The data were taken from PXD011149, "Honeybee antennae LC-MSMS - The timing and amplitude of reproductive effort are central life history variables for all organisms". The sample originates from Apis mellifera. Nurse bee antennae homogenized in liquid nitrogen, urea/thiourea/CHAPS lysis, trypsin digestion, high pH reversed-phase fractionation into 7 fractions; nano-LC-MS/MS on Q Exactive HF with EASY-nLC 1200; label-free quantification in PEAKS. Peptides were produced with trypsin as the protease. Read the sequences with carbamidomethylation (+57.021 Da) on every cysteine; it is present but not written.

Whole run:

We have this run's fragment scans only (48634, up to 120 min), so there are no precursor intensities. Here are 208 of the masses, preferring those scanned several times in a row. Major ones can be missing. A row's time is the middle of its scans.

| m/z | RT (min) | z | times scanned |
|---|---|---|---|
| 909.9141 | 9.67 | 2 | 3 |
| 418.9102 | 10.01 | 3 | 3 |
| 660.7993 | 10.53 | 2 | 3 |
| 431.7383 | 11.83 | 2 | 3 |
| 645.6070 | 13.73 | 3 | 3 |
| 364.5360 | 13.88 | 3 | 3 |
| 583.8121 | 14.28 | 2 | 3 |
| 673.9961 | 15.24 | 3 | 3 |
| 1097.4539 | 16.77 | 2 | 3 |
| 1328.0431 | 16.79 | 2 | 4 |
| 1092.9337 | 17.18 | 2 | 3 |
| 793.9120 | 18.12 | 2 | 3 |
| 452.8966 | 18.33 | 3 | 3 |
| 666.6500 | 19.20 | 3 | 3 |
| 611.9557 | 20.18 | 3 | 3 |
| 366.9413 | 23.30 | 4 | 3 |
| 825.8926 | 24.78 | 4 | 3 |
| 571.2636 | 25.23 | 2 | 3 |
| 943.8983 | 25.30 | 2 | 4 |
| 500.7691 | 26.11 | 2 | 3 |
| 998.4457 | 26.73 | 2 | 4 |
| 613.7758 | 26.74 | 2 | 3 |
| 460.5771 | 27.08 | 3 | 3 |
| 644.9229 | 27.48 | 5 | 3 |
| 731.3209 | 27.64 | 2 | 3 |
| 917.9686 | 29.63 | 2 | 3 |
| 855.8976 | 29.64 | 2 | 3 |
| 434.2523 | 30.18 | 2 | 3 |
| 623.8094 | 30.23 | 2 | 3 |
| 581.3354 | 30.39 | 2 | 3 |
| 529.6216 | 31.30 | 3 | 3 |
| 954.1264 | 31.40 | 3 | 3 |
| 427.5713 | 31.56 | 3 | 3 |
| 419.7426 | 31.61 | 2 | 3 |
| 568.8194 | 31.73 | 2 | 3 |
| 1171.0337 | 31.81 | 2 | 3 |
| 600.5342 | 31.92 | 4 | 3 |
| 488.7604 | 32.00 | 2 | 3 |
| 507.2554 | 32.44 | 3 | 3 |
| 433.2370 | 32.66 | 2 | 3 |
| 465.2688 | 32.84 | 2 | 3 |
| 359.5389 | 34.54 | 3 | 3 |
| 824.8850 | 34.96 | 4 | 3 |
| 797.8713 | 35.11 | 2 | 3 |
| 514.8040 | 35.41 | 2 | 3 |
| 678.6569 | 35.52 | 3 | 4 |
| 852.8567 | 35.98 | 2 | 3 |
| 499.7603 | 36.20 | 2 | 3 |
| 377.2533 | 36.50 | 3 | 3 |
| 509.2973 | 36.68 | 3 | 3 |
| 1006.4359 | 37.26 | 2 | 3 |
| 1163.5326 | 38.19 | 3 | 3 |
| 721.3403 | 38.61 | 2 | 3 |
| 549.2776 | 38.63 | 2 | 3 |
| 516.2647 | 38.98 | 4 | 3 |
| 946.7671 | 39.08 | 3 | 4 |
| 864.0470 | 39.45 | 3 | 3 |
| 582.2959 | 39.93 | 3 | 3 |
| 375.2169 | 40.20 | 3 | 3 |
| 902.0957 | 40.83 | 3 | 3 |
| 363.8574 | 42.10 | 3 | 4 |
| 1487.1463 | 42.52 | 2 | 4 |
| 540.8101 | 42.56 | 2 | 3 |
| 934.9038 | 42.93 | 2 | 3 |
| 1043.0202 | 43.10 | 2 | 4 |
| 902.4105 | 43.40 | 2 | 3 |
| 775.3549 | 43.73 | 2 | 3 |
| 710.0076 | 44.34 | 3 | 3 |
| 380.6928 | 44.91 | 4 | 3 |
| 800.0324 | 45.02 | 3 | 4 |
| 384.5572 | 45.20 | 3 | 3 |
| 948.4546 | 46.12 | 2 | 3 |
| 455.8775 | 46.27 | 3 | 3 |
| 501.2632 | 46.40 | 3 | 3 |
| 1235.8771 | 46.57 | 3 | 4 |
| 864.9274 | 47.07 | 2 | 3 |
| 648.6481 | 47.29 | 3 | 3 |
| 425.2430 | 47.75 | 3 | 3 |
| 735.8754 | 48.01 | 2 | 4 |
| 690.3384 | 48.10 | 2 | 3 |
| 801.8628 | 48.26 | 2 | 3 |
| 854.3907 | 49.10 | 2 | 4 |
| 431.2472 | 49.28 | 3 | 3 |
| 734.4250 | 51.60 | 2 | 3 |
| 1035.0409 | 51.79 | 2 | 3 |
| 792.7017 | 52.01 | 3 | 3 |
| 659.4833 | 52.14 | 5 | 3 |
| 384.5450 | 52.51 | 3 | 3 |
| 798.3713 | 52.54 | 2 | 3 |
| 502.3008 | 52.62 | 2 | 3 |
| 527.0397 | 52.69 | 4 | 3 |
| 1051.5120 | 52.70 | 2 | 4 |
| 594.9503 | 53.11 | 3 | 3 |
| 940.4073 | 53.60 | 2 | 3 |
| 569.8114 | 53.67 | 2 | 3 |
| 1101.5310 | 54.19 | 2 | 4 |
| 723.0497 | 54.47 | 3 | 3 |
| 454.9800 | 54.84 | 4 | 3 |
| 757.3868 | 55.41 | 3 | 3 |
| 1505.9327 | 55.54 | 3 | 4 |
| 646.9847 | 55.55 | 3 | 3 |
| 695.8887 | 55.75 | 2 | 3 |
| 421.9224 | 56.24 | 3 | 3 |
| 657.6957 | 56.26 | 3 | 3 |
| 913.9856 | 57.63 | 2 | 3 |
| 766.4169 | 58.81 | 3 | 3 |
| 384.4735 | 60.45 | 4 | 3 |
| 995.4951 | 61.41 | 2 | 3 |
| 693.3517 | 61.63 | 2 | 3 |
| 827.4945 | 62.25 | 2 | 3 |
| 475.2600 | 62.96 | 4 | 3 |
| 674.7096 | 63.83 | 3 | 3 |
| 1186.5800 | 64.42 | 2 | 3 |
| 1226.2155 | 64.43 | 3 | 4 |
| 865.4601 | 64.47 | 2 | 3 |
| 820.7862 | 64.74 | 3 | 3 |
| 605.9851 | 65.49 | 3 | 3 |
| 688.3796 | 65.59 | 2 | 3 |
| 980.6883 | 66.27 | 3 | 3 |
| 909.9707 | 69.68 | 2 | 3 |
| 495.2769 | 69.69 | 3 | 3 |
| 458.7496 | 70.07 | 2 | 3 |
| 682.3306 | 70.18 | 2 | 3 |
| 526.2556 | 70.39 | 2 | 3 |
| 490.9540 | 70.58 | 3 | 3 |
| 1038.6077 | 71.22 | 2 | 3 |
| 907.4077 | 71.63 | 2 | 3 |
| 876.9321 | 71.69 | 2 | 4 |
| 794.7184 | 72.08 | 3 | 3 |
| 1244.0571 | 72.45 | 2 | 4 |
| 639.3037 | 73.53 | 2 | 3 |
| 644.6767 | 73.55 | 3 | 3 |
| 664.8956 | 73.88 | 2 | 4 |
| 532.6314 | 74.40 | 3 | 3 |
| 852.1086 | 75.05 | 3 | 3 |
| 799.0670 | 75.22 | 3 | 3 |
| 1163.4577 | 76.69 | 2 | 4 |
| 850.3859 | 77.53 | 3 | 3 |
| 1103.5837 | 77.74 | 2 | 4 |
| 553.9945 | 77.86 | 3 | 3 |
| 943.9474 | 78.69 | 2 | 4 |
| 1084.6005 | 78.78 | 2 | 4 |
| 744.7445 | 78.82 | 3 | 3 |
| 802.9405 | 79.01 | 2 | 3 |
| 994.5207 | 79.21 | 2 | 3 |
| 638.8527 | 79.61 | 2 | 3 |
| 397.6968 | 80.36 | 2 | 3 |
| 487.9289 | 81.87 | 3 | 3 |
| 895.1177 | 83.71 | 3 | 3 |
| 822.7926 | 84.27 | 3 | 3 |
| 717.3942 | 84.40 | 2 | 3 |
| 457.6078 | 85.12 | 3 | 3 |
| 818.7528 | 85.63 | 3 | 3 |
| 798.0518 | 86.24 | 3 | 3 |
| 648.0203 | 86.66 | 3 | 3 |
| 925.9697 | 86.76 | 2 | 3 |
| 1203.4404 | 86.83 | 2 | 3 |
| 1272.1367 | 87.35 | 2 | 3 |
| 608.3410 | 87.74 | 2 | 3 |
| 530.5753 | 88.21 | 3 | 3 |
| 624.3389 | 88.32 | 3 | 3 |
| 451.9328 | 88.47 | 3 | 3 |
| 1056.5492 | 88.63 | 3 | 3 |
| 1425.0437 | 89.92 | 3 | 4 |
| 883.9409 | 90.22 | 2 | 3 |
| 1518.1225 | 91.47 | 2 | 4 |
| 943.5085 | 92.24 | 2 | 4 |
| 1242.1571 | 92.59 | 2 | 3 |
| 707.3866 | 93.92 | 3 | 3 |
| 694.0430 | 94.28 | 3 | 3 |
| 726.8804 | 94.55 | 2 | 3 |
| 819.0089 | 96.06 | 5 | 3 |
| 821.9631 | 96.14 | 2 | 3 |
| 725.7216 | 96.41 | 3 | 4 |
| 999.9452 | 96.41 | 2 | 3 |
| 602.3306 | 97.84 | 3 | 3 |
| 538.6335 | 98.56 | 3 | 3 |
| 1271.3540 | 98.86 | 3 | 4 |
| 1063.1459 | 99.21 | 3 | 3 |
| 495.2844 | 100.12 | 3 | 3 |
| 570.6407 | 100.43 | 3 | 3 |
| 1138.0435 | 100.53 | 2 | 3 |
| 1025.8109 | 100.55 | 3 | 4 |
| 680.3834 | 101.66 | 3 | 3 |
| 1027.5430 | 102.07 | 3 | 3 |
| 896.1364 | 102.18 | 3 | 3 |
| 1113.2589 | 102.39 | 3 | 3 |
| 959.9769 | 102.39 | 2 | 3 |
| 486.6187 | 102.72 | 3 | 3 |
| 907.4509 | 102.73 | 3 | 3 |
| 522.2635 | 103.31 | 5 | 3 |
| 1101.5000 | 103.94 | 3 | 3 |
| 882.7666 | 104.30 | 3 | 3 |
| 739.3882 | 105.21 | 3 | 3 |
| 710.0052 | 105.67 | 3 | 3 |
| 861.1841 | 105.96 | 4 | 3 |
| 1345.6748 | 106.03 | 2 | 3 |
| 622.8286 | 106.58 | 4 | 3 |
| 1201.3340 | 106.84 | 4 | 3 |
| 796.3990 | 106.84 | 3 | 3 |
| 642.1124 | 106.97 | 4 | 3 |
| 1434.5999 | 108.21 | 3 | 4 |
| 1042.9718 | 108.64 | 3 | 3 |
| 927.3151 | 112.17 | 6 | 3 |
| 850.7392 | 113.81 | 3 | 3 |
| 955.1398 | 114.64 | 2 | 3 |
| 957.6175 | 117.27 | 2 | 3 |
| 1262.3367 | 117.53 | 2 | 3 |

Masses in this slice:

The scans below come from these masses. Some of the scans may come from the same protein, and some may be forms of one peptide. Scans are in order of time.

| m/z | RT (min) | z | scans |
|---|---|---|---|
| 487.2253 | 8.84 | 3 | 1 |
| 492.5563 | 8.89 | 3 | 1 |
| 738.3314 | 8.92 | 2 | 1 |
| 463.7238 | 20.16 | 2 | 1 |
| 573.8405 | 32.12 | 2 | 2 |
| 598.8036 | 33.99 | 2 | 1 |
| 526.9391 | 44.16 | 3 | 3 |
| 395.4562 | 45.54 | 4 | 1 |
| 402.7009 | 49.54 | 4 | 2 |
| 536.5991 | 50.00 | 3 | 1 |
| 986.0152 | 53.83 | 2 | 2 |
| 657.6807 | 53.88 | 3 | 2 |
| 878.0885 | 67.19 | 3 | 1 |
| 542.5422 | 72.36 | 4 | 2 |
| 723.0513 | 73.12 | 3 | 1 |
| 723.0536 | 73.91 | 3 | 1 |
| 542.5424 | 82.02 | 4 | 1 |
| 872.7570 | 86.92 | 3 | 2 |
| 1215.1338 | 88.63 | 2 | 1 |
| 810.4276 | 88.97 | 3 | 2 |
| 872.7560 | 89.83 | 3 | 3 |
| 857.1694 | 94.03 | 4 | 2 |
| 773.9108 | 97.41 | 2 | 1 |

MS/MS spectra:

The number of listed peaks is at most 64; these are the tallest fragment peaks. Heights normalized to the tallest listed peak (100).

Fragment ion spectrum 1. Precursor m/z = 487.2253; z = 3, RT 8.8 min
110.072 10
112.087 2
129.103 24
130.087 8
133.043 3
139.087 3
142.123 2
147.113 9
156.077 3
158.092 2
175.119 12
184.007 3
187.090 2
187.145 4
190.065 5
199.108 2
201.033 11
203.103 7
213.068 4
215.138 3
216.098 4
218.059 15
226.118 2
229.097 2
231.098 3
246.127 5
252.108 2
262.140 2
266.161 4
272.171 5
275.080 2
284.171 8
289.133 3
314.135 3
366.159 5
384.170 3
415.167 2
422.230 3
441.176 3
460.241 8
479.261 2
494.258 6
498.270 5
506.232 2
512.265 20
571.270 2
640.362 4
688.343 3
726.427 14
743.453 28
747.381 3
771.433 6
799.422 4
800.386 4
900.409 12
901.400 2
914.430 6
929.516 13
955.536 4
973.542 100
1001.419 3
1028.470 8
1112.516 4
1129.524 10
Possible sequences: {"GCITNNCKPMHK": "almost certain"}
Protein: Uncharacterized protein LOC409180 isoform X1 (LOC409180, A0A7M7IMH5)
Fragment matches: 129.103 y1-18, 512.265 y4, 218.059 b2, 110.072 imm H, 1129.524 y9, 147.113 y1, 284.171 y2, 1028.470 y8, 130.087 y1-17, 494.258 y4-18, 914.430 y7, 190.065 a2, 366.159 internal PMH, 266.161 y2-18, 800.386 y6, 640.362 y5, 133.043 imm C(cam), 506.232 y8-17^2

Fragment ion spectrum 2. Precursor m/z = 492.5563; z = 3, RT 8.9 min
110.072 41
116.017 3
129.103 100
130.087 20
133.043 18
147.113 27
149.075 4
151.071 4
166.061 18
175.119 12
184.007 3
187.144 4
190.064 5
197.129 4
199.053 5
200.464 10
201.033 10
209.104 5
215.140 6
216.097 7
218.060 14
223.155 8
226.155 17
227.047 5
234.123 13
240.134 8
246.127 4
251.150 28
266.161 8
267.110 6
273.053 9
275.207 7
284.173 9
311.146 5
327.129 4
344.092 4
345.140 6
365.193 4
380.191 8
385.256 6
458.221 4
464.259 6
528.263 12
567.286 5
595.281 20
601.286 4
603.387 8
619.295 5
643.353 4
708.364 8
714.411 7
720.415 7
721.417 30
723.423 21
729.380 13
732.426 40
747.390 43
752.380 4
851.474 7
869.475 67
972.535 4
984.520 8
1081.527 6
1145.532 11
Compared with scan 1, this peptide measures about 15.99 Da heavier. The peaks in common include scan 1's b2, y1 and y2. Moved by the same mass: that scan's y4 to 528.263, y9 to 1145.532.
Possible sequences: {"GCITNNCKPM(ox)HK": "highly likely"}
Protein: Uncharacterized protein LOC409180 isoform X1 (LOC409180, A0A7M7IMH5)
Fragment matches: 129.103 y1-18, 110.072 imm H, 147.113 y1, 130.087 y1-17, 133.043 imm C(cam), 218.060 b2, 528.263 y4, 1145.532 y9, 284.173 y2, 266.161 y2-18, 1081.527 y9-64, 190.064 a2
Probable co-eluting peptide: IHETNLKK, charge 2, m/z 491.79; its peaks: 251.150 b2, 275.207 y2, 380.191 b3, 595.281 b5, 603.387 y5, 732.426 y6

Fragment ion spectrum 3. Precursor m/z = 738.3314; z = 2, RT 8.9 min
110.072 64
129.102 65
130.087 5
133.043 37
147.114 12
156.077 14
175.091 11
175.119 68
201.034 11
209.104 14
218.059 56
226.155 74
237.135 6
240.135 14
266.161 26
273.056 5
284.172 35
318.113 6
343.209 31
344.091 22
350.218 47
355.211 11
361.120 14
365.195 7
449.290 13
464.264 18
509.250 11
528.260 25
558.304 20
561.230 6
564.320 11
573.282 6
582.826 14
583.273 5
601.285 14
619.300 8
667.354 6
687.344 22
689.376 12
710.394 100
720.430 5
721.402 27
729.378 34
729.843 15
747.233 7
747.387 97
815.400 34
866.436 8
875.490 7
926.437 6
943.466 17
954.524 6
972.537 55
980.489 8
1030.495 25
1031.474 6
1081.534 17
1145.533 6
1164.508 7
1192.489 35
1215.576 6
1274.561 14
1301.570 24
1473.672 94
The same neutral mass as scan 2, at another charge and at about the same time. The peaks in common include scan 2's b2, y1, y2 and y4.
Possible sequences: {"GCITNNCKPM(ox)HK": "highly likely"}
Protein: Uncharacterized protein LOC409180 isoform X1 (LOC409180, A0A7M7IMH5)
Fragment matches: 129.102 y1-18, 110.072 imm H, 218.059 b2, 133.043 imm C(cam), 1192.489 b10, 284.172 y2, 266.161 y2-18, 528.260 y4, 464.264 y4-64, 147.114 y1, 866.436 y7-64, 130.087 y1-17

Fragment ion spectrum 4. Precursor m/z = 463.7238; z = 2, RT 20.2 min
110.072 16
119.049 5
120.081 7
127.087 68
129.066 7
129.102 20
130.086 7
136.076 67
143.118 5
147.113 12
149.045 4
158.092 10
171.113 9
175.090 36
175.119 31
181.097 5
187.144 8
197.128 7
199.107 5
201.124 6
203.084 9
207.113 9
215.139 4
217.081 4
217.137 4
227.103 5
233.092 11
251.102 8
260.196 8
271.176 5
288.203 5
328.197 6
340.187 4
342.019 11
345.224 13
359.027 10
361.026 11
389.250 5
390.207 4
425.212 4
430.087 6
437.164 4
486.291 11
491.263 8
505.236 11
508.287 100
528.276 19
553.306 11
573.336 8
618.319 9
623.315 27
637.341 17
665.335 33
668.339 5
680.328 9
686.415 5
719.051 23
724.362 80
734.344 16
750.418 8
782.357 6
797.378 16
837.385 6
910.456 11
Possible sequences: {"AMTDYGIR": "almost certain"}
Protein: Uncharacterized protein LOC409180 isoform X1 (LOC409180, A0A7M7IMH5)
Fragment matches: 508.287 y4, 724.362 y6, 136.076 imm Y, 175.090 a2, 175.119 y1, 623.315 y5, 345.224 y3, 158.092 y1-17, 171.113 internal GI, 203.084 b2, 491.263 y4-17, 328.197 y3-17, 837.385 y7-18, 271.176 y2-17, 288.203 y2, 143.118 internal GI-28, 217.081 internal TD, 437.164 internal TDYG

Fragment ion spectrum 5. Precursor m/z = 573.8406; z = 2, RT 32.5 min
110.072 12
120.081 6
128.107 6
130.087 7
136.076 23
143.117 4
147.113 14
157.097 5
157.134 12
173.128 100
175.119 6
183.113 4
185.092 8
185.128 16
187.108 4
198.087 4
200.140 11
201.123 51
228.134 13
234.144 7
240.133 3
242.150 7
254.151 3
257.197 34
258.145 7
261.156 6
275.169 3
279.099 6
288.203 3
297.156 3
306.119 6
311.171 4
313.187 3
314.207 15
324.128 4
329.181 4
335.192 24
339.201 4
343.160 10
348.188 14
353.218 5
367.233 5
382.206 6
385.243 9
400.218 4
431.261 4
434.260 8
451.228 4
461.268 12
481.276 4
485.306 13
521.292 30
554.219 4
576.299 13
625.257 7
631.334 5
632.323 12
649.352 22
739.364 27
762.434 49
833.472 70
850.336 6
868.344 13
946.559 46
Possible sequences: {"SIIALQSVTSK": "almost certain"}
Protein: Uncharacterized protein LOC409180 isoform X1 (LOC409180, A0A7M7IMH5)
Fragment matches: 173.128 a2, 833.472 y8, 201.123 b2, 762.434 y7, 946.559 y9, 521.292 y5, 335.192 y3, 649.352 y6, 185.128 internal IA, 314.207 b3, 147.113 y1, 157.134 internal IA-28, 632.323 y6-17, 385.243 b4, 434.260 y4, 242.150 internal LQ, 234.144 y2, 130.087 y1-17, 631.334 y6-18, 367.233 b4-18, 311.171 internal LQS-18, 187.108 internal SV, 183.113 b2-18, 329.181 internal LQS, 400.218 internal ALQS, 313.187 internal ALQ

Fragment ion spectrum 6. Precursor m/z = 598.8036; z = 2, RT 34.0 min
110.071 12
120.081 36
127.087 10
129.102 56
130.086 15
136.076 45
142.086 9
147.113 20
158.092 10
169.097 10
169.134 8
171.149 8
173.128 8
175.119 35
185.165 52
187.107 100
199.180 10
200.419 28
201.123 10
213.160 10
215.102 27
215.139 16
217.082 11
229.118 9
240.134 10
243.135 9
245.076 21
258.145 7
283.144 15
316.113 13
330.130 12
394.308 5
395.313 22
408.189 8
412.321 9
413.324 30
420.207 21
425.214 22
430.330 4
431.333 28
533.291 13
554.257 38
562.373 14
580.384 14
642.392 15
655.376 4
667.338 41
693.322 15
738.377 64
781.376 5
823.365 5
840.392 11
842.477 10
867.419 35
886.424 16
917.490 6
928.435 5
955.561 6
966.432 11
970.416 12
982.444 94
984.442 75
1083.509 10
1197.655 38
Possible sequences: {"IVGSFCIGSEK": "almost certain"}
Protein: Uncharacterized protein LOC409180 isoform X1 (LOC409180, A0A7M7IMH5)
Fragment matches: 984.442 y9, 129.102 y1-18, 185.165 a2, 120.081 imm F, 420.207 y4, 147.113 y1, 130.086 y1-17, 693.322 y6, 533.291 y5, 966.432 y9-18, 840.392 y7, 1083.509 y10, 213.160 b2, 258.145 y2-18, 823.365 y7-17
Probable co-eluting peptide: DVDEAIESYR, charge 2, m/z 598.78; its peaks: 175.119 y1, 215.102 b2, 330.130 b3, 425.214 y3, 554.257 y4, 667.338 y5, 738.377 y6, 867.419 y7, 982.444 y8

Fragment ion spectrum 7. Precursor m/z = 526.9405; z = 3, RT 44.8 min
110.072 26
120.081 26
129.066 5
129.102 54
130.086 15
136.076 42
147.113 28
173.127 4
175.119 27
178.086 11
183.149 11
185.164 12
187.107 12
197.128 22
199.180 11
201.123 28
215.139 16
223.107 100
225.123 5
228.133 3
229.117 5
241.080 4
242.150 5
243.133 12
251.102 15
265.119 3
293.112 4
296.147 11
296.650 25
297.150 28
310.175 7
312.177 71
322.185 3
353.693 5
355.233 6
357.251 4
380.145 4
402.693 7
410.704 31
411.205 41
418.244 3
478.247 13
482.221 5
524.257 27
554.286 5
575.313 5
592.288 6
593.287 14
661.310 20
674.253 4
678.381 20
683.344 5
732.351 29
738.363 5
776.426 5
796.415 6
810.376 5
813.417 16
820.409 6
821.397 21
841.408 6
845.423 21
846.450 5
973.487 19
Possible sequences: {"SYELIQIAHPDHR": "almost certain"}
Protein: Uncharacterized protein LOC409180 isoform X1 (LOC409180, A0A7M7IMH5)
Fragment matches: 223.107 a2, 312.177 y2, 136.076 imm Y, 732.351 y6, 175.119 y1, 524.257 y4, 110.072 imm H, 845.423 y7, 661.310 y5, 973.487 y8, 215.139 internal EL-28, 251.102 b2, 478.247 y8-18^2, 243.133 internal EL, 355.233 internal LIQ, 242.150 internal IQ, 225.123 internal EL-18, 380.145 b3, 293.112 internal YE, 322.185 internal IAH, 265.119 internal YE-28

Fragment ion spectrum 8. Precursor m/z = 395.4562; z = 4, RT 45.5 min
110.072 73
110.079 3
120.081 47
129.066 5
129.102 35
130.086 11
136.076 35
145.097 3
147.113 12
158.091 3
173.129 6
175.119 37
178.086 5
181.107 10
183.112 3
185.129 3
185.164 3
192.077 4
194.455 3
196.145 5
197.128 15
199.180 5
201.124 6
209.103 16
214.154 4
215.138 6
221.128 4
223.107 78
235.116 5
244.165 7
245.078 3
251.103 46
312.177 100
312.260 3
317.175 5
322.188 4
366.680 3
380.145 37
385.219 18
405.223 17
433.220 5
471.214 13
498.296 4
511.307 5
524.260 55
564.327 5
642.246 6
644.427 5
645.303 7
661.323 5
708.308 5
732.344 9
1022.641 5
The same neutral mass as scan 7, at another charge. The peaks in common include that scan's b2, b3, y1, y2 and y4.
Possible sequences: {"SYELIQIAHPDHR": "almost certain"}
Protein: Uncharacterized protein LOC409180 isoform X1 (LOC409180, A0A7M7IMH5)
Fragment matches: 312.177 y2, 223.107 a2, 110.072 imm H, 524.260 y4, 251.103 b2, 380.145 b3, 175.119 y1, 136.076 imm Y, 209.103 internal AH, 181.107 internal AH-28, 235.116 internal HP, 322.188 internal IAH, 366.680 y6^2, 158.091 y1-17, 185.129 internal IA

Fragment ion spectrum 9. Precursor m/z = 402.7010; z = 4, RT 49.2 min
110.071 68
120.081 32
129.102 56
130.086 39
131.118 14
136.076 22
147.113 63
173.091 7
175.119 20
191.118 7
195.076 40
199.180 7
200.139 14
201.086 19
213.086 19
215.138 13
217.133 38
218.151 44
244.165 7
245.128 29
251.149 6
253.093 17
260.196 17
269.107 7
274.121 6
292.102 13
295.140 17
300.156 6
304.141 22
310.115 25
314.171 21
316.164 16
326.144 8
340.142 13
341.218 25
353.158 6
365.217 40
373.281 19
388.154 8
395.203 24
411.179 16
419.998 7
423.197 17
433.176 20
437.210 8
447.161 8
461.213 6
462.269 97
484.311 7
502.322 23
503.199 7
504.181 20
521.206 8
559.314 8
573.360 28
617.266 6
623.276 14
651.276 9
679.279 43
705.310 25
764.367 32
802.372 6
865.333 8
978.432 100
Possible sequences: {"LCHMHLEGPAPFAK": "almost certain"}
Protein: Uncharacterized protein LOC409180 isoform X1 (LOC409180, A0A7M7IMH5)
Fragment matches: 978.432 b8, 462.269 y4, 110.071 imm H, 147.113 y1, 129.102 y1-18, 218.151 y2, 679.279 b5, 365.217 y3, 130.086 y1-17, 217.133 internal PF-28, 120.081 imm F, 245.128 internal PF, 316.164 internal APF, 411.179 b3, 200.139 y2-18, 340.142 b5^2, 437.210 internal HLEG, 269.107 internal HM, 274.121 b2, 251.149 internal HL, 300.156 y11^4

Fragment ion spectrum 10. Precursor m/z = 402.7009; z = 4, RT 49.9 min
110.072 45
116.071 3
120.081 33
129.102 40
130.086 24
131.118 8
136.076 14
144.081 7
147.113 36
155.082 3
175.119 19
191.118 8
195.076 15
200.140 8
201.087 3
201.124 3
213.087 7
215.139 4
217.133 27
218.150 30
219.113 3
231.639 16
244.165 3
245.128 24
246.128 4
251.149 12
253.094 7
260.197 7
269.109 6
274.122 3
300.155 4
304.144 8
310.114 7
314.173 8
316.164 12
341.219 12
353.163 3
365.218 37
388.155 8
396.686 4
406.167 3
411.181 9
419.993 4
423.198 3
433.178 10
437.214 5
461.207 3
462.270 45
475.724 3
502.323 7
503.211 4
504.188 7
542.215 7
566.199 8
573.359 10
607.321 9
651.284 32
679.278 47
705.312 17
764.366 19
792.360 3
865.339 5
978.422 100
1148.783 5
The same precursor as scan 9. Recurring here: scan 9's b3, b5, b8, y1, y2, y3, y4 and y11^4.
Possible sequences: {"LCHMHLEGPAPFAK": "almost certain"}
Protein: Uncharacterized protein LOC409180 isoform X1 (LOC409180, A0A7M7IMH5)
Fragment matches: 978.422 b8, 679.278 b5, 462.270 y4, 110.072 imm H, 129.102 y1-18, 365.218 y3, 147.113 y1, 120.081 imm F, 651.284 a5, 218.150 y2, 217.133 internal PF-28, 245.128 internal PF, 130.086 y1-17, 764.366 a6, 231.639 y4^2, 316.164 internal APF, 251.149 internal HL, 411.181 b3, 566.199 internal CHMH, 200.140 y2-18, 191.118 internal FA-28, 542.215 b4, 269.109 internal HM, 437.214 internal HLEG, 396.686 b6^2, 246.128 a2, 300.155 y11^4, 201.124 y2-17, 274.122 b2, 461.207 b7^2, 155.082 internal GP, 792.360 b6, 406.167 internal HMH, 219.113 internal FA

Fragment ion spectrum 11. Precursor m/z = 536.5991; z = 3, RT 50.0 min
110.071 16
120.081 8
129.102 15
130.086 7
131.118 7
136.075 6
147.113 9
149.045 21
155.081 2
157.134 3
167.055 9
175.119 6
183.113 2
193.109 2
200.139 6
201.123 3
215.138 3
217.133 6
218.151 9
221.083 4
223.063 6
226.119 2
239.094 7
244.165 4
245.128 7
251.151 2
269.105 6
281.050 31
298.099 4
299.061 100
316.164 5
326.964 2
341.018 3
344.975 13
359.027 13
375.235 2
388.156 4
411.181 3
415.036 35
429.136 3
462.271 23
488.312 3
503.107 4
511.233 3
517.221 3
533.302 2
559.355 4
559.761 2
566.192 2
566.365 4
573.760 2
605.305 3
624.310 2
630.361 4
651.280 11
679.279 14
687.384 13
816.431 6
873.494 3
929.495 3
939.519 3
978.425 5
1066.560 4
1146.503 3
Same neutral mass as scan 9, in a different charge state. Shared peaks include scan 9's b3, b5, b8, y1, y2 and y4.
Possible sequences: {"LCHMHLEGPAPFAK": "almost certain"}
Protein: Uncharacterized protein LOC409180 isoform X1 (LOC409180, A0A7M7IMH5)
Fragment matches: 462.271 y4, 110.071 imm H, 129.102 y1-18, 679.279 b5, 687.384 y7, 651.280 a5, 218.151 y2, 147.113 y1, 120.081 imm F, 130.086 y1-17, 200.139 y2-18, 816.431 y8, 978.425 b8, 316.164 internal APF, 1066.560 y10, 630.361 y6, 411.181 b3, 511.233 internal MHLE, 1146.503 b10, 929.495 y9, 201.123 y2-17, 429.136 internal CHM, 183.113 y3^2, 533.302 y5, 566.192 internal CHMH, 226.119 internal GPA, 573.760 b10^2

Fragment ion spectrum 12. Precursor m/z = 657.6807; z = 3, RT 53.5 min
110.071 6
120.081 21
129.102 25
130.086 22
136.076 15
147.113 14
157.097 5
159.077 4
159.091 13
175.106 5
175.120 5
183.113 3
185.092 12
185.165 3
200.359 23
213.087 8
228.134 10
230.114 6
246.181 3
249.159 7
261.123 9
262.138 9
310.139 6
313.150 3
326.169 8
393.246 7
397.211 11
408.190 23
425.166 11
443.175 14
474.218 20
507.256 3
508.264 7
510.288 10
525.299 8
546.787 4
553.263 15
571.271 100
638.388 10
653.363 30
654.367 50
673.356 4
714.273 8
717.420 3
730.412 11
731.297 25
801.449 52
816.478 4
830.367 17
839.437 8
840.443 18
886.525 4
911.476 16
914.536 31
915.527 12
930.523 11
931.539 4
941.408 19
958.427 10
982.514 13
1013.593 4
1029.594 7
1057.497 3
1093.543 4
Possible sequences: {"YLKPDIALVQVCPPDDK": "almost certain"}
Protein: Uncharacterized protein LOC409180 isoform X1 (LOC409180, A0A7M7IMH5)
Fragment matches: 571.271 y5, 801.449 b7, 914.536 b8, 731.297 y6, 129.102 y1-18, 130.086 y1-17, 474.218 y4, 941.408 y8-17, 830.367 y7, 553.263 y5-18, 136.076 imm Y, 147.113 y1, 185.092 internal PD-28, 425.166 internal PPDD, 730.412 b6, 510.288 internal PDIAL, 228.134 internal VQ, 958.427 y8, 262.138 y2, 714.273 y6-17, 839.437 y15-17^2, 326.169 internal PDI, 213.087 internal PD, 249.159 a2, 310.139 internal PPD, 1013.593 b9, 1057.497 y9

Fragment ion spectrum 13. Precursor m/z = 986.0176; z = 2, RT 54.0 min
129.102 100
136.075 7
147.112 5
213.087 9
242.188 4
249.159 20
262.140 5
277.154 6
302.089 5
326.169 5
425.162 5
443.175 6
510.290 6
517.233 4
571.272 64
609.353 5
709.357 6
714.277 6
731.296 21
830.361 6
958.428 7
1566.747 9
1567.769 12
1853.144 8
The same neutral mass as scan 12, in a different charge state and at about the same time. The peaks in common include that scan's y1, y2, y5, y6, y7 and y8.
Possible sequences: {"YLKPDIALVQVCPPDDK": "highly likely"}
Protein: Uncharacterized protein LOC409180 isoform X1 (LOC409180, A0A7M7IMH5)
Fragment matches: 129.102 y1-18, 571.272 y5, 731.296 y6, 249.159 a2, 213.087 internal PD, 136.075 imm Y, 958.428 y8, 510.290 internal PDIAL, 714.277 y6-17, 830.361 y7, 277.154 b2, 262.140 y2, 326.169 internal PDI, 425.162 internal PPDD, 147.112 y1

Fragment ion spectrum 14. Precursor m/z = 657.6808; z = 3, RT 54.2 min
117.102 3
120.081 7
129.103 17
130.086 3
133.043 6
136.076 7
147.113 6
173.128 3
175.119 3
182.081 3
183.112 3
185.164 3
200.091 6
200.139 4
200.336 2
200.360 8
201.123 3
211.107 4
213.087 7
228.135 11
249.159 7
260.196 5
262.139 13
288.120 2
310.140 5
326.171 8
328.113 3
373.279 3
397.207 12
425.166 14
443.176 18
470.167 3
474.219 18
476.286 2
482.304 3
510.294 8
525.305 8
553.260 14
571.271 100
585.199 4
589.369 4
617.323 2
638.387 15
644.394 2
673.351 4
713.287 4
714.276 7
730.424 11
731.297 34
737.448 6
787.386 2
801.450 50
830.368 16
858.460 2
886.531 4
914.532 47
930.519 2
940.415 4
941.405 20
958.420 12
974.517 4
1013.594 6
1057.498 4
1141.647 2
The same neutral mass as scan 13, at another charge and at about the same time. Recurring here: scan 13's y1, y2, y5, y6, y7 and y8.
Possible sequences: {"YLKPDIALVQVCPPDDK": "almost certain"}
Protein: Uncharacterized protein LOC409180 isoform X1 (LOC409180, A0A7M7IMH5)
Fragment matches: 571.271 y5, 801.450 b7, 914.532 b8, 731.297 y6, 941.405 y8-17, 474.219 y4, 129.103 y1-18, 830.368 y7, 425.166 internal PPDD, 553.260 y5-18, 262.139 y2, 397.207 internal PDIA, 958.420 y8, 228.135 internal VQ, 510.294 internal PDIAL, 326.171 internal PDI, 249.159 a2, 136.076 imm Y, 714.276 y6-17, 213.087 internal PD, 147.113 y1, 1013.594 b9, 133.043 imm C(cam), 310.140 internal PPD, 1057.498 y9, 200.139 internal VQ-28, 713.287 y6-18, 940.415 y8-18, 130.086 y1-17, 328.113 internal PDD, 470.167 internal CPPD, 1141.647 b10, 617.323 b5

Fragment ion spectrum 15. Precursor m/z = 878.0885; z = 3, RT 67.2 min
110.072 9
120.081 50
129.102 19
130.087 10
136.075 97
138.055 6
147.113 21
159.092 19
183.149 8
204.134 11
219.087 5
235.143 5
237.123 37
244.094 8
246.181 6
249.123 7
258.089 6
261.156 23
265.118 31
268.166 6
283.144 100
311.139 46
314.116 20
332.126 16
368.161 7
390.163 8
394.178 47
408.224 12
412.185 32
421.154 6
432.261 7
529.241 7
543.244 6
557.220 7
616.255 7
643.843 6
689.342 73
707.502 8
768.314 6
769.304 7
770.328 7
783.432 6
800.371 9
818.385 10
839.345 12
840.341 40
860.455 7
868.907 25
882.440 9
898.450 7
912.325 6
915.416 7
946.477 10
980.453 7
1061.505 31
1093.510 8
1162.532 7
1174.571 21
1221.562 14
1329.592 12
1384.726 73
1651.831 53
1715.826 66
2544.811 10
Possible sequences: {"YFTYVNEPSM(ox)PILDKEPCWVK": "more likely than not", "YFTYVNEP(ox)SMPILDKEPCWVK": "less likely"}
Protein: Uncharacterized protein LOC409180 isoform X1 (LOC409180, A0A7M7IMH5)
Fragment matches (first sequence): 283.144 a2, 136.075 imm Y, 689.342 y5, 1384.726 y11, 1715.826 y14, 120.081 imm F, 394.178 b3-18, 311.139 b2, 237.123 internal TY-28, 412.185 b3, 1061.505 y8, 265.118 internal TY, 147.113 y1, 1174.571 y9, 314.116 internal PSM(ox)-18, 159.092 imm W, 129.102 y1-18, 332.126 internal PSM(ox), 946.477 y7, 130.087 y1-17, 818.385 y6, 800.371 y6-18, 244.094 internal NE, 432.261 y3, 249.123 internal FT, 258.089 internal PC, 246.181 y2

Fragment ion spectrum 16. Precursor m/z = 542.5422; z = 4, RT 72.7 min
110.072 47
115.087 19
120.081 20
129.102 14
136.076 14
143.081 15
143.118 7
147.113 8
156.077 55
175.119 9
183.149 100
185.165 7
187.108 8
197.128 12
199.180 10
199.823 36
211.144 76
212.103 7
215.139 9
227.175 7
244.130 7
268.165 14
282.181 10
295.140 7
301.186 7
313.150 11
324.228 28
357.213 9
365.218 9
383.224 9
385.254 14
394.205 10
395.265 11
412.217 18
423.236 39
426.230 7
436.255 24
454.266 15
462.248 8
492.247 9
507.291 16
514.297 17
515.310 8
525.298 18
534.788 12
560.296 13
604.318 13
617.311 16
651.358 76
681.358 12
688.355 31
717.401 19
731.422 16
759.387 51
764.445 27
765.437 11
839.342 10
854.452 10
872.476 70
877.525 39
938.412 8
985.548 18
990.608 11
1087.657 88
Possible sequences: {"AAVNAGHADCIPILLHEIPR": "almost certain"}
Protein: Uncharacterized protein LOC409180 isoform X1 (LOC409180, A0A7M7IMH5)
Fragment matches: 1087.657 y9, 651.358 y5, 110.072 imm H, 877.525 y7, 324.228 internal IPI, 764.445 y6, 115.087 a2, 514.297 y4, 454.266 y11^3, 143.081 b2, 385.254 y3, 990.608 y8, 175.119 y1

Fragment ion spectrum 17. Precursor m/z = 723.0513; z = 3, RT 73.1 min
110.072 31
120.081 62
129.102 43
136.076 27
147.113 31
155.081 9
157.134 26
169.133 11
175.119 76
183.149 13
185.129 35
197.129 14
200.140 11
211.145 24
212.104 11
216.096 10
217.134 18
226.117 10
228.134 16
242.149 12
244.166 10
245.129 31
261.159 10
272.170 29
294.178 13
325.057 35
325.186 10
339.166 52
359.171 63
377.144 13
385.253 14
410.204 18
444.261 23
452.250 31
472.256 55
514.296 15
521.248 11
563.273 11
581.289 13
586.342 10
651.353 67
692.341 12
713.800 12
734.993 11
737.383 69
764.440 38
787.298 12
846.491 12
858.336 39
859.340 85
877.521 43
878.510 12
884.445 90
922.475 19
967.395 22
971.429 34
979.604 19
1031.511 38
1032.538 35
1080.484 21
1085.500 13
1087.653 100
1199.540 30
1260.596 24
The same neutral mass as scan 16, in a different charge state and at about the same time. Recurring here: scan 16's y1, y3, y4, y5, y6, y7 and y9.
Possible sequences: {"AAVNAGHADCIPILLHEIPR": "almost certain"}
Protein: Uncharacterized protein LOC409180 isoform X1 (LOC409180, A0A7M7IMH5)
Fragment matches: 1087.653 y9, 175.119 y1, 651.353 y5, 339.166 b4-17, 877.521 y7, 764.440 y6, 110.072 imm H, 272.170 y2, 967.395 b10, 1080.484 b11, 410.204 b5-17, 514.296 y4, 385.253 y3, 692.341 b8, 242.149 b3

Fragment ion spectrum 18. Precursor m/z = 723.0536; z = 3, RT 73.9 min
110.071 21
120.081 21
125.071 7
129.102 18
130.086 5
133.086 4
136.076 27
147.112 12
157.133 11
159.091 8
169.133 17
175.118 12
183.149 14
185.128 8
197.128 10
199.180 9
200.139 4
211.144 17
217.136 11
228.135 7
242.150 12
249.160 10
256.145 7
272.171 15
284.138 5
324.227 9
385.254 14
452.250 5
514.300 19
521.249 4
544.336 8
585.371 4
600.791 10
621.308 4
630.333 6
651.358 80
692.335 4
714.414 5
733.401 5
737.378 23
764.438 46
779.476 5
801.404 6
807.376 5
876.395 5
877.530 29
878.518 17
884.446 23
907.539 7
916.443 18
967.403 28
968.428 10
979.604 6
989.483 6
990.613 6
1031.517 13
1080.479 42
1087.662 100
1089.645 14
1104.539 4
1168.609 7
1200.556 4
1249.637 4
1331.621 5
Same neutral mass as scan 16, in a different charge state. The peaks in common include that scan's y1, y3, y4, y5, y6, y7, y8 and y9.
Possible sequences: {"AAVNAGHADCIPILLHEIPR": "almost certain"}
Protein: Uncharacterized protein LOC409180 isoform X1 (LOC409180, A0A7M7IMH5)
Fragment matches: 1087.662 y9, 651.358 y5, 764.438 y6, 1080.479 b11, 877.530 y7, 967.403 b10, 110.071 imm H, 514.300 y4, 211.144 internal IP, 272.171 y2, 385.254 y3, 183.149 internal IP-28, 175.118 y1, 242.150 b3, 324.227 internal IPI, 544.336 y9^2, 125.071 b2-18, 990.613 y8, 807.376 b9, 692.335 b8, 621.308 b7

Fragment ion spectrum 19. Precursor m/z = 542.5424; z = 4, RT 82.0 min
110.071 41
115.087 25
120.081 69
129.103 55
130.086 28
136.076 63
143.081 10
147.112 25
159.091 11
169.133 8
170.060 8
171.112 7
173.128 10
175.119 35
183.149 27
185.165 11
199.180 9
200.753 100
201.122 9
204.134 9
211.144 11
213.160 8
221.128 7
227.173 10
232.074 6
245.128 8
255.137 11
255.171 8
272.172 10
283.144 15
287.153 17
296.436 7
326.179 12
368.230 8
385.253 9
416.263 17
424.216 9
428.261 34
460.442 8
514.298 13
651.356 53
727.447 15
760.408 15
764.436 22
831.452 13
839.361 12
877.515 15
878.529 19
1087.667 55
Same precursor as scan 16, but 9 min later. Shared peaks include scan 16's b2, y1, y3, y4, y5, y6, y7 and y9.
Possible sequences: {"AAVNAGHADCIPILLHEIPR": "highly likely"}
Protein: Uncharacterized protein LOC409180 isoform X1 (LOC409180, A0A7M7IMH5)
Fragment matches: 1087.667 y9, 651.356 y5, 110.071 imm H, 175.119 y1, 115.087 a2, 764.436 y6, 877.515 y7, 514.298 y4, 326.179 y5^2, 272.172 y2, 143.081 b2, 385.253 y3, 368.230 y3-17

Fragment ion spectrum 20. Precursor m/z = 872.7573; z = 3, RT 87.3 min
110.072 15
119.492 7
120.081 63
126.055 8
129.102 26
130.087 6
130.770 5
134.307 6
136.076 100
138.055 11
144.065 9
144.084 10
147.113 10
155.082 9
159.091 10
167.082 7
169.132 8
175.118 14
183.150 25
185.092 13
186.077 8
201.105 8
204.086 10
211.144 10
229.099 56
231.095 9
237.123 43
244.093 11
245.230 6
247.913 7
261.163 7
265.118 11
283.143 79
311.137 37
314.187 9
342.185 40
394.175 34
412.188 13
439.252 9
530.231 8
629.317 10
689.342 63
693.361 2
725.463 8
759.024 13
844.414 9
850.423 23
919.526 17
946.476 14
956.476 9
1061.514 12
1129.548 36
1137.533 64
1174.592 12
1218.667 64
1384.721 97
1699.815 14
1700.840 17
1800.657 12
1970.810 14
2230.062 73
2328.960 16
Possible sequences: {"YFTYVNEPSMPILDKEPCWVK": "highly likely"}
Protein: Uncharacterized protein LOC409180 isoform X1 (LOC409180, A0A7M7IMH5)
Fragment matches: 136.076 imm Y, 1384.721 y11, 283.143 a2, 689.342 y5, 120.081 imm F, 229.099 internal MP, 237.123 internal TY-28, 342.185 internal MPI, 311.137 b2, 394.175 b3-18, 129.102 y1-18, 183.150 internal PI-28, 850.423 y14^2, 946.476 y7, 412.188 b3, 185.092 internal PS, 1061.514 y8, 1174.592 y9, 265.118 internal TY, 244.093 internal NE, 211.144 internal PI, 159.091 imm W, 147.113 y1, 439.252 internal PILD, 201.105 internal MP-28, 167.082 internal PS-18, 130.087 y1-17

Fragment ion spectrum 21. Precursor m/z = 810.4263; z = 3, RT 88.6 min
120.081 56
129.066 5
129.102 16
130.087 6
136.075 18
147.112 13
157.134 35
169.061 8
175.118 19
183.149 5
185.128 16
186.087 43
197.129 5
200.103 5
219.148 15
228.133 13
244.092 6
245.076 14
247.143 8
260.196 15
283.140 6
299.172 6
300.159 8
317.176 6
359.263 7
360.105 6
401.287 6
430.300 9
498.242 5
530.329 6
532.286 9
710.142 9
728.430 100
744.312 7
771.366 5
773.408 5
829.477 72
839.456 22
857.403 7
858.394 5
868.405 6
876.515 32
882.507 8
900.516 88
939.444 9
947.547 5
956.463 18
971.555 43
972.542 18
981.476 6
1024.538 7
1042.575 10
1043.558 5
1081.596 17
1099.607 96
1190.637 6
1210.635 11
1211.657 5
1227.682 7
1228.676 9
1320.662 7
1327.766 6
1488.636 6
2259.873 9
Possible sequences: {"ANLDSDQLVFVQGAAATPTELLR": "almost certain"}
Protein: Uncharacterized protein LOC409180 isoform X1 (LOC409180, A0A7M7IMH5)
Fragment matches: 728.430 y6, 1099.607 y11, 900.516 y8, 829.477 y7, 120.081 imm F, 186.087 b2, 971.555 y9, 175.118 y1, 956.463 b9, 1081.596 y11-18, 219.148 internal VF-28, 228.133 internal NL, 1210.635 y12-17, 1042.575 y10, 1228.676 y12+i, 939.444 b9-17, 169.061 b2-17, 247.143 internal VF, 882.507 y8-18, 744.312 b7, 857.403 b8, 1227.682 y12, 530.329 y4, 401.287 y3, 244.092 internal DQ, 299.172 b3, 200.103 internal GAA, 129.066 internal GA
Probable co-eluting peptide: AIDEDQAADFLAVLK, charge 2, m/z 809.92; its peaks: 147.112 y1, 185.128 b2, 260.196 y2, 359.263 y3, 430.300 y4, 876.515 y8, 1190.637 y11

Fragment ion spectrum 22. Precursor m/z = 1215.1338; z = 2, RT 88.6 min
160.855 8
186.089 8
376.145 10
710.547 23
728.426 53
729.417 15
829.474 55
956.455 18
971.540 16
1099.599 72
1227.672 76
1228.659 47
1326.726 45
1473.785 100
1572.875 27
The same neutral mass as scan 21, in a different charge state and at about the same time. Recurring here: scan 21's b2, b9, y6, y7, y9, y11 and y12.
Possible sequences: {"ANLDSDQLVFVQGAAATPTELLR": "highly likely"}
Protein: Uncharacterized protein LOC409180 isoform X1 (LOC409180, A0A7M7IMH5)
Fragment matches: 1473.785 y14, 1227.672 y12, 1099.599 y11, 829.474 y7, 728.426 y6, 1326.726 y13, 1572.875 y15, 956.455 b9, 971.540 y9, 186.089 b2

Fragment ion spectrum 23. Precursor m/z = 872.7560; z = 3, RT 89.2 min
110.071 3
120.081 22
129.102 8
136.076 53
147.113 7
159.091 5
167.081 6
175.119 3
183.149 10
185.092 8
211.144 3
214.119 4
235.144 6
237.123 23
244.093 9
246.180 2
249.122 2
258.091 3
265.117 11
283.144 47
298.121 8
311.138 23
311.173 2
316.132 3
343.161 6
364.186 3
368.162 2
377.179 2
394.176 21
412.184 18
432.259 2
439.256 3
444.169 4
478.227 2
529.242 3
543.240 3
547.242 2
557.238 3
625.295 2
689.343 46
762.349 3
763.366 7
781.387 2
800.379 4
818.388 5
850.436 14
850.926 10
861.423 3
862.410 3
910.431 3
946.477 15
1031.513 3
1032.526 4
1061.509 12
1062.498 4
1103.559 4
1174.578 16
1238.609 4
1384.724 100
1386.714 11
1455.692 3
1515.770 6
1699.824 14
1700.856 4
Same precursor as scan 20, but 2 min later. Shared peaks include scan 20's b3, y1, y5, y7, y8, y9, y11 and y14^2.
Possible sequences: {"YFTYVNEPSMPILDKEPCWVK": "almost certain"}
Protein: Uncharacterized protein LOC409180 isoform X1 (LOC409180, A0A7M7IMH5)
Fragment matches: 1384.724 y11, 136.076 imm Y, 283.144 a2, 689.343 y5, 237.123 internal TY-28, 311.138 b2, 120.081 imm F, 394.176 b3-18, 412.184 b3, 1174.578 y9, 946.477 y7, 1699.824 y14, 850.436 y14^2, 1061.509 y8, 265.117 internal TY, 183.149 internal PI-28, 244.093 internal NE, 185.092 internal PS, 129.102 y1-18, 298.121 internal PSM-18, 147.113 y1, 343.161 internal VNE, 167.081 internal PS-18, 1515.770 y12, 159.091 imm W, 818.388 y6, 800.379 y6-18, 444.169 internal PCW, 214.119 internal VN, 439.256 internal PILD, 557.238 b4-18, 211.144 internal PI, 316.132 internal PSM, 543.240 internal PCWV, 364.186 internal TYV, 258.091 internal PC, 377.179 internal YVN, 249.122 internal FT, 432.259 y3, 478.227 internal TYVN, 246.180 y2

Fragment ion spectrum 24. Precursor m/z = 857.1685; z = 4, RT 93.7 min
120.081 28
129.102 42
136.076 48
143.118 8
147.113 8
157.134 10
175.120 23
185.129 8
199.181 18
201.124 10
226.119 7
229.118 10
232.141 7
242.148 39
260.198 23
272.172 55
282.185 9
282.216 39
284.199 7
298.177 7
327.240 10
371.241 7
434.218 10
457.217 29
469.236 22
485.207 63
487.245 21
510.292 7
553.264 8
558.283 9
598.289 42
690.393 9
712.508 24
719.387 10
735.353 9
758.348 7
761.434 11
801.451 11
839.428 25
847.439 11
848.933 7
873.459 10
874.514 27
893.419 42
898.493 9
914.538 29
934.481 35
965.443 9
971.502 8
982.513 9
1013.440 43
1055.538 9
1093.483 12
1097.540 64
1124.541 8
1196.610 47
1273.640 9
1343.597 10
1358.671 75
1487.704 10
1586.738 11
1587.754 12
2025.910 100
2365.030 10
Compared with scan 14, the neutral mass is about 1454.62 Da heavier. The peaks in common include scan 14's b7 and b8. Moved by the same mass: that scan's y5 to 2025.910 (y18 here).
Possible sequences: {"YLKPDIALVQVCPPDDKGYCSLGTSVDCVR": "highly likely"}
Protein: Uncharacterized protein LOC409180 isoform X1 (LOC409180, A0A7M7IMH5)
Fragment matches: 2025.910 y18, 136.076 imm Y, 1013.440 y18^2, 893.419 y8, 914.538 b8, 175.120 y1, 1093.483 y19^2, 801.451 b7, 434.218 y3, 1487.704 b27-18^2, 735.353 y6, 553.264 internal PPDDK, 510.292 internal PDIAL, 284.199 internal ALV
Probable co-eluting peptide: IDSLGLGSTLDSNVVYSQNSFVPR, charge 3, m/z 856.77; its peaks: 229.118 b2, 272.172 y2, 371.241 y3, 719.387 y6, 934.481 y8, 1097.540 y9, 1196.610 y10, 1273.640 b13

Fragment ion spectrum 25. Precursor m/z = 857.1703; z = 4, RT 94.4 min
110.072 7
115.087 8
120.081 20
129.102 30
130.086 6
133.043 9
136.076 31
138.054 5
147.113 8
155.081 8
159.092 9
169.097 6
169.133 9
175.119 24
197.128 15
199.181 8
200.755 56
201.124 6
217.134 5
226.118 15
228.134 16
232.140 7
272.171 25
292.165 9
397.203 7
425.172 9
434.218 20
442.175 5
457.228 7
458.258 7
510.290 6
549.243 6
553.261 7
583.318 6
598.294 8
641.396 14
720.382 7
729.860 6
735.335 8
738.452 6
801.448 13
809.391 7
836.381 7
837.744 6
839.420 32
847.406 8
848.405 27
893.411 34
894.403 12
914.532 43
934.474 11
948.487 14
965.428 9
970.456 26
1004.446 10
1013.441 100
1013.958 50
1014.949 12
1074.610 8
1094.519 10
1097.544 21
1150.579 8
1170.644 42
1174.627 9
The same precursor as scan 24. The peaks in common include that scan's b7, b8, y1, y3, y8 and y18^2.
Possible sequences: {"YLKPDIALVQVCPPDDKGYCSLGTSVDCVR": "highly likely"}
Protein: Uncharacterized protein LOC409180 isoform X1 (LOC409180, A0A7M7IMH5)
Fragment matches: 1013.441 y18^2, 914.532 b8, 893.411 y8, 136.076 imm Y, 175.119 y1, 434.218 y3, 801.448 b7, 1004.446 y18-18^2, 133.043 imm C(cam), 735.335 y6, 553.261 internal PPDDK, 836.381 y7, 510.290 internal PDIAL, 549.243 y4

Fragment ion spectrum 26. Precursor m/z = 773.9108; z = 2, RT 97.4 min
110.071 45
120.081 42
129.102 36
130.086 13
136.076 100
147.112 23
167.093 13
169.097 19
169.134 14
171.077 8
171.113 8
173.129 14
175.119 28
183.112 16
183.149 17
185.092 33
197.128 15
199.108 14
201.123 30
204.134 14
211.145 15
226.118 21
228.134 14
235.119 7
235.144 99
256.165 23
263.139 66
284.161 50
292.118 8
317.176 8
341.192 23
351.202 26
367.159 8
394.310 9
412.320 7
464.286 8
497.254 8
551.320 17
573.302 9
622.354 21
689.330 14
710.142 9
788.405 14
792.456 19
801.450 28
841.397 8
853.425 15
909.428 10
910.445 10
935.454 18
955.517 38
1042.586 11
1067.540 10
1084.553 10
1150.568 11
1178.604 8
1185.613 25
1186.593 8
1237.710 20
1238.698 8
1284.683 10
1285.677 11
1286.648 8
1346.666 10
Possible sequences: {"YVVTEYGIASLFGK": "almost certain"}
Protein: Uncharacterized protein LOC409180 isoform X1 (LOC409180, A0A7M7IMH5)
Fragment matches: 136.076 imm Y, 235.144 a2, 263.139 b2, 120.081 imm F, 955.517 y9, 129.102 y1-18, 201.123 internal VT, 351.202 y3, 1185.613 y11, 147.112 y1, 622.354 y6, 792.456 y8, 551.320 y5, 183.112 internal VT-18, 204.134 y2, 173.129 internal VT-28, 130.086 y1-17, 1285.677 y12+i, 1284.683 y12, 1084.553 y10, 1067.540 y10-17, 1178.604 b11-18, 464.286 y4, 171.113 internal GI

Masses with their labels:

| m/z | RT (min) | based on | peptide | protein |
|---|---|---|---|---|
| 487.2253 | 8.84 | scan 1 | GCITNNCKPMHK | Uncharacterized protein LOC409180 isoform X1 (A0A7M7IMH5) |
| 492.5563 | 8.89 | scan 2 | GCITNNCKPM(ox)HK | Uncharacterized protein LOC409180 isoform X1 (A0A7M7IMH5) |
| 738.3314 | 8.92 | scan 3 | GCITNNCKPM(ox)HK | Uncharacterized protein LOC409180 isoform X1 (A0A7M7IMH5) |
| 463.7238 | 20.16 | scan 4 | AMTDYGIR | Uncharacterized protein LOC409180 isoform X1 (A0A7M7IMH5) |
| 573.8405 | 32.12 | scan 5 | SIIALQSVTSK | Uncharacterized protein LOC409180 isoform X1 (A0A7M7IMH5) |
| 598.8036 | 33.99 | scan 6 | IVGSFCIGSEK | Uncharacterized protein LOC409180 isoform X1 (A0A7M7IMH5) |
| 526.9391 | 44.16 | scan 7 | SYELIQIAHPDHR | Uncharacterized protein LOC409180 isoform X1 (A0A7M7IMH5) |
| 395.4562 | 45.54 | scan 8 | SYELIQIAHPDHR | Uncharacterized protein LOC409180 isoform X1 (A0A7M7IMH5) |
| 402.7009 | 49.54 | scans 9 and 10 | LCHMHLEGPAPFAK | Uncharacterized protein LOC409180 isoform X1 (A0A7M7IMH5) |
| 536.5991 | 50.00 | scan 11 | LCHMHLEGPAPFAK | Uncharacterized protein LOC409180 isoform X1 (A0A7M7IMH5) |
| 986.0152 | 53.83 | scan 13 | YLKPDIALVQVCPPDDK | Uncharacterized protein LOC409180 isoform X1 (A0A7M7IMH5) |
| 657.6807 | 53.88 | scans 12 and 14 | YLKPDIALVQVCPPDDK | Uncharacterized protein LOC409180 isoform X1 (A0A7M7IMH5) |
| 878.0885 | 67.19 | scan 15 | YFTYVNEPSM(ox)PILDKEPCWVK (site uncertain) | Uncharacterized protein LOC409180 isoform X1 (A0A7M7IMH5) |
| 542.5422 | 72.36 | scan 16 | AAVNAGHADCIPILLHEIPR | Uncharacterized protein LOC409180 isoform X1 (A0A7M7IMH5) |
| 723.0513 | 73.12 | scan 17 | AAVNAGHADCIPILLHEIPR | Uncharacterized protein LOC409180 isoform X1 (A0A7M7IMH5) |
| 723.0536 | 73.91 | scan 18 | AAVNAGHADCIPILLHEIPR | Uncharacterized protein LOC409180 isoform X1 (A0A7M7IMH5) |
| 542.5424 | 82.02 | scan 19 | AAVNAGHADCIPILLHEIPR | Uncharacterized protein LOC409180 isoform X1 (A0A7M7IMH5) |
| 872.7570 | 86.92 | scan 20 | YFTYVNEPSMPILDKEPCWVK | Uncharacterized protein LOC409180 isoform X1 (A0A7M7IMH5) |
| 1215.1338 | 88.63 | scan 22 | ANLDSDQLVFVQGAAATPTELLR | Uncharacterized protein LOC409180 isoform X1 (A0A7M7IMH5) |
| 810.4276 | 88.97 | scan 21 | ANLDSDQLVFVQGAAATPTELLR | Uncharacterized protein LOC409180 isoform X1 (A0A7M7IMH5) |
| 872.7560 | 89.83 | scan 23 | YFTYVNEPSMPILDKEPCWVK | Uncharacterized protein LOC409180 isoform X1 (A0A7M7IMH5) |
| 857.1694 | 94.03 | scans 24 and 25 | YLKPDIALVQVCPPDDKGYCSLGTSVDCVR | Uncharacterized protein LOC409180 isoform X1 (A0A7M7IMH5) |
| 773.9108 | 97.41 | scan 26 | YVVTEYGIASLFGK | Uncharacterized protein LOC409180 isoform X1 (A0A7M7IMH5) |

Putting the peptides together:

- Scans 1, 2, 3, 4, 5, 6, 7, 8, 9, 10, 11, 12, 13, 14, 15, 16, 17, 18, 19, 20, 21, 22, 23, 24, 25 and 26: 12 peptides of Uncharacterized protein LOC409180 isoform X1 (LOC409180, A0A7M7IMH5). These scans cover residues 32-52, 61-91, 99-112, 132-151, 157-186, 296-307, 310-320, 399-409, 433-446 and 452-464 of its 481 residues.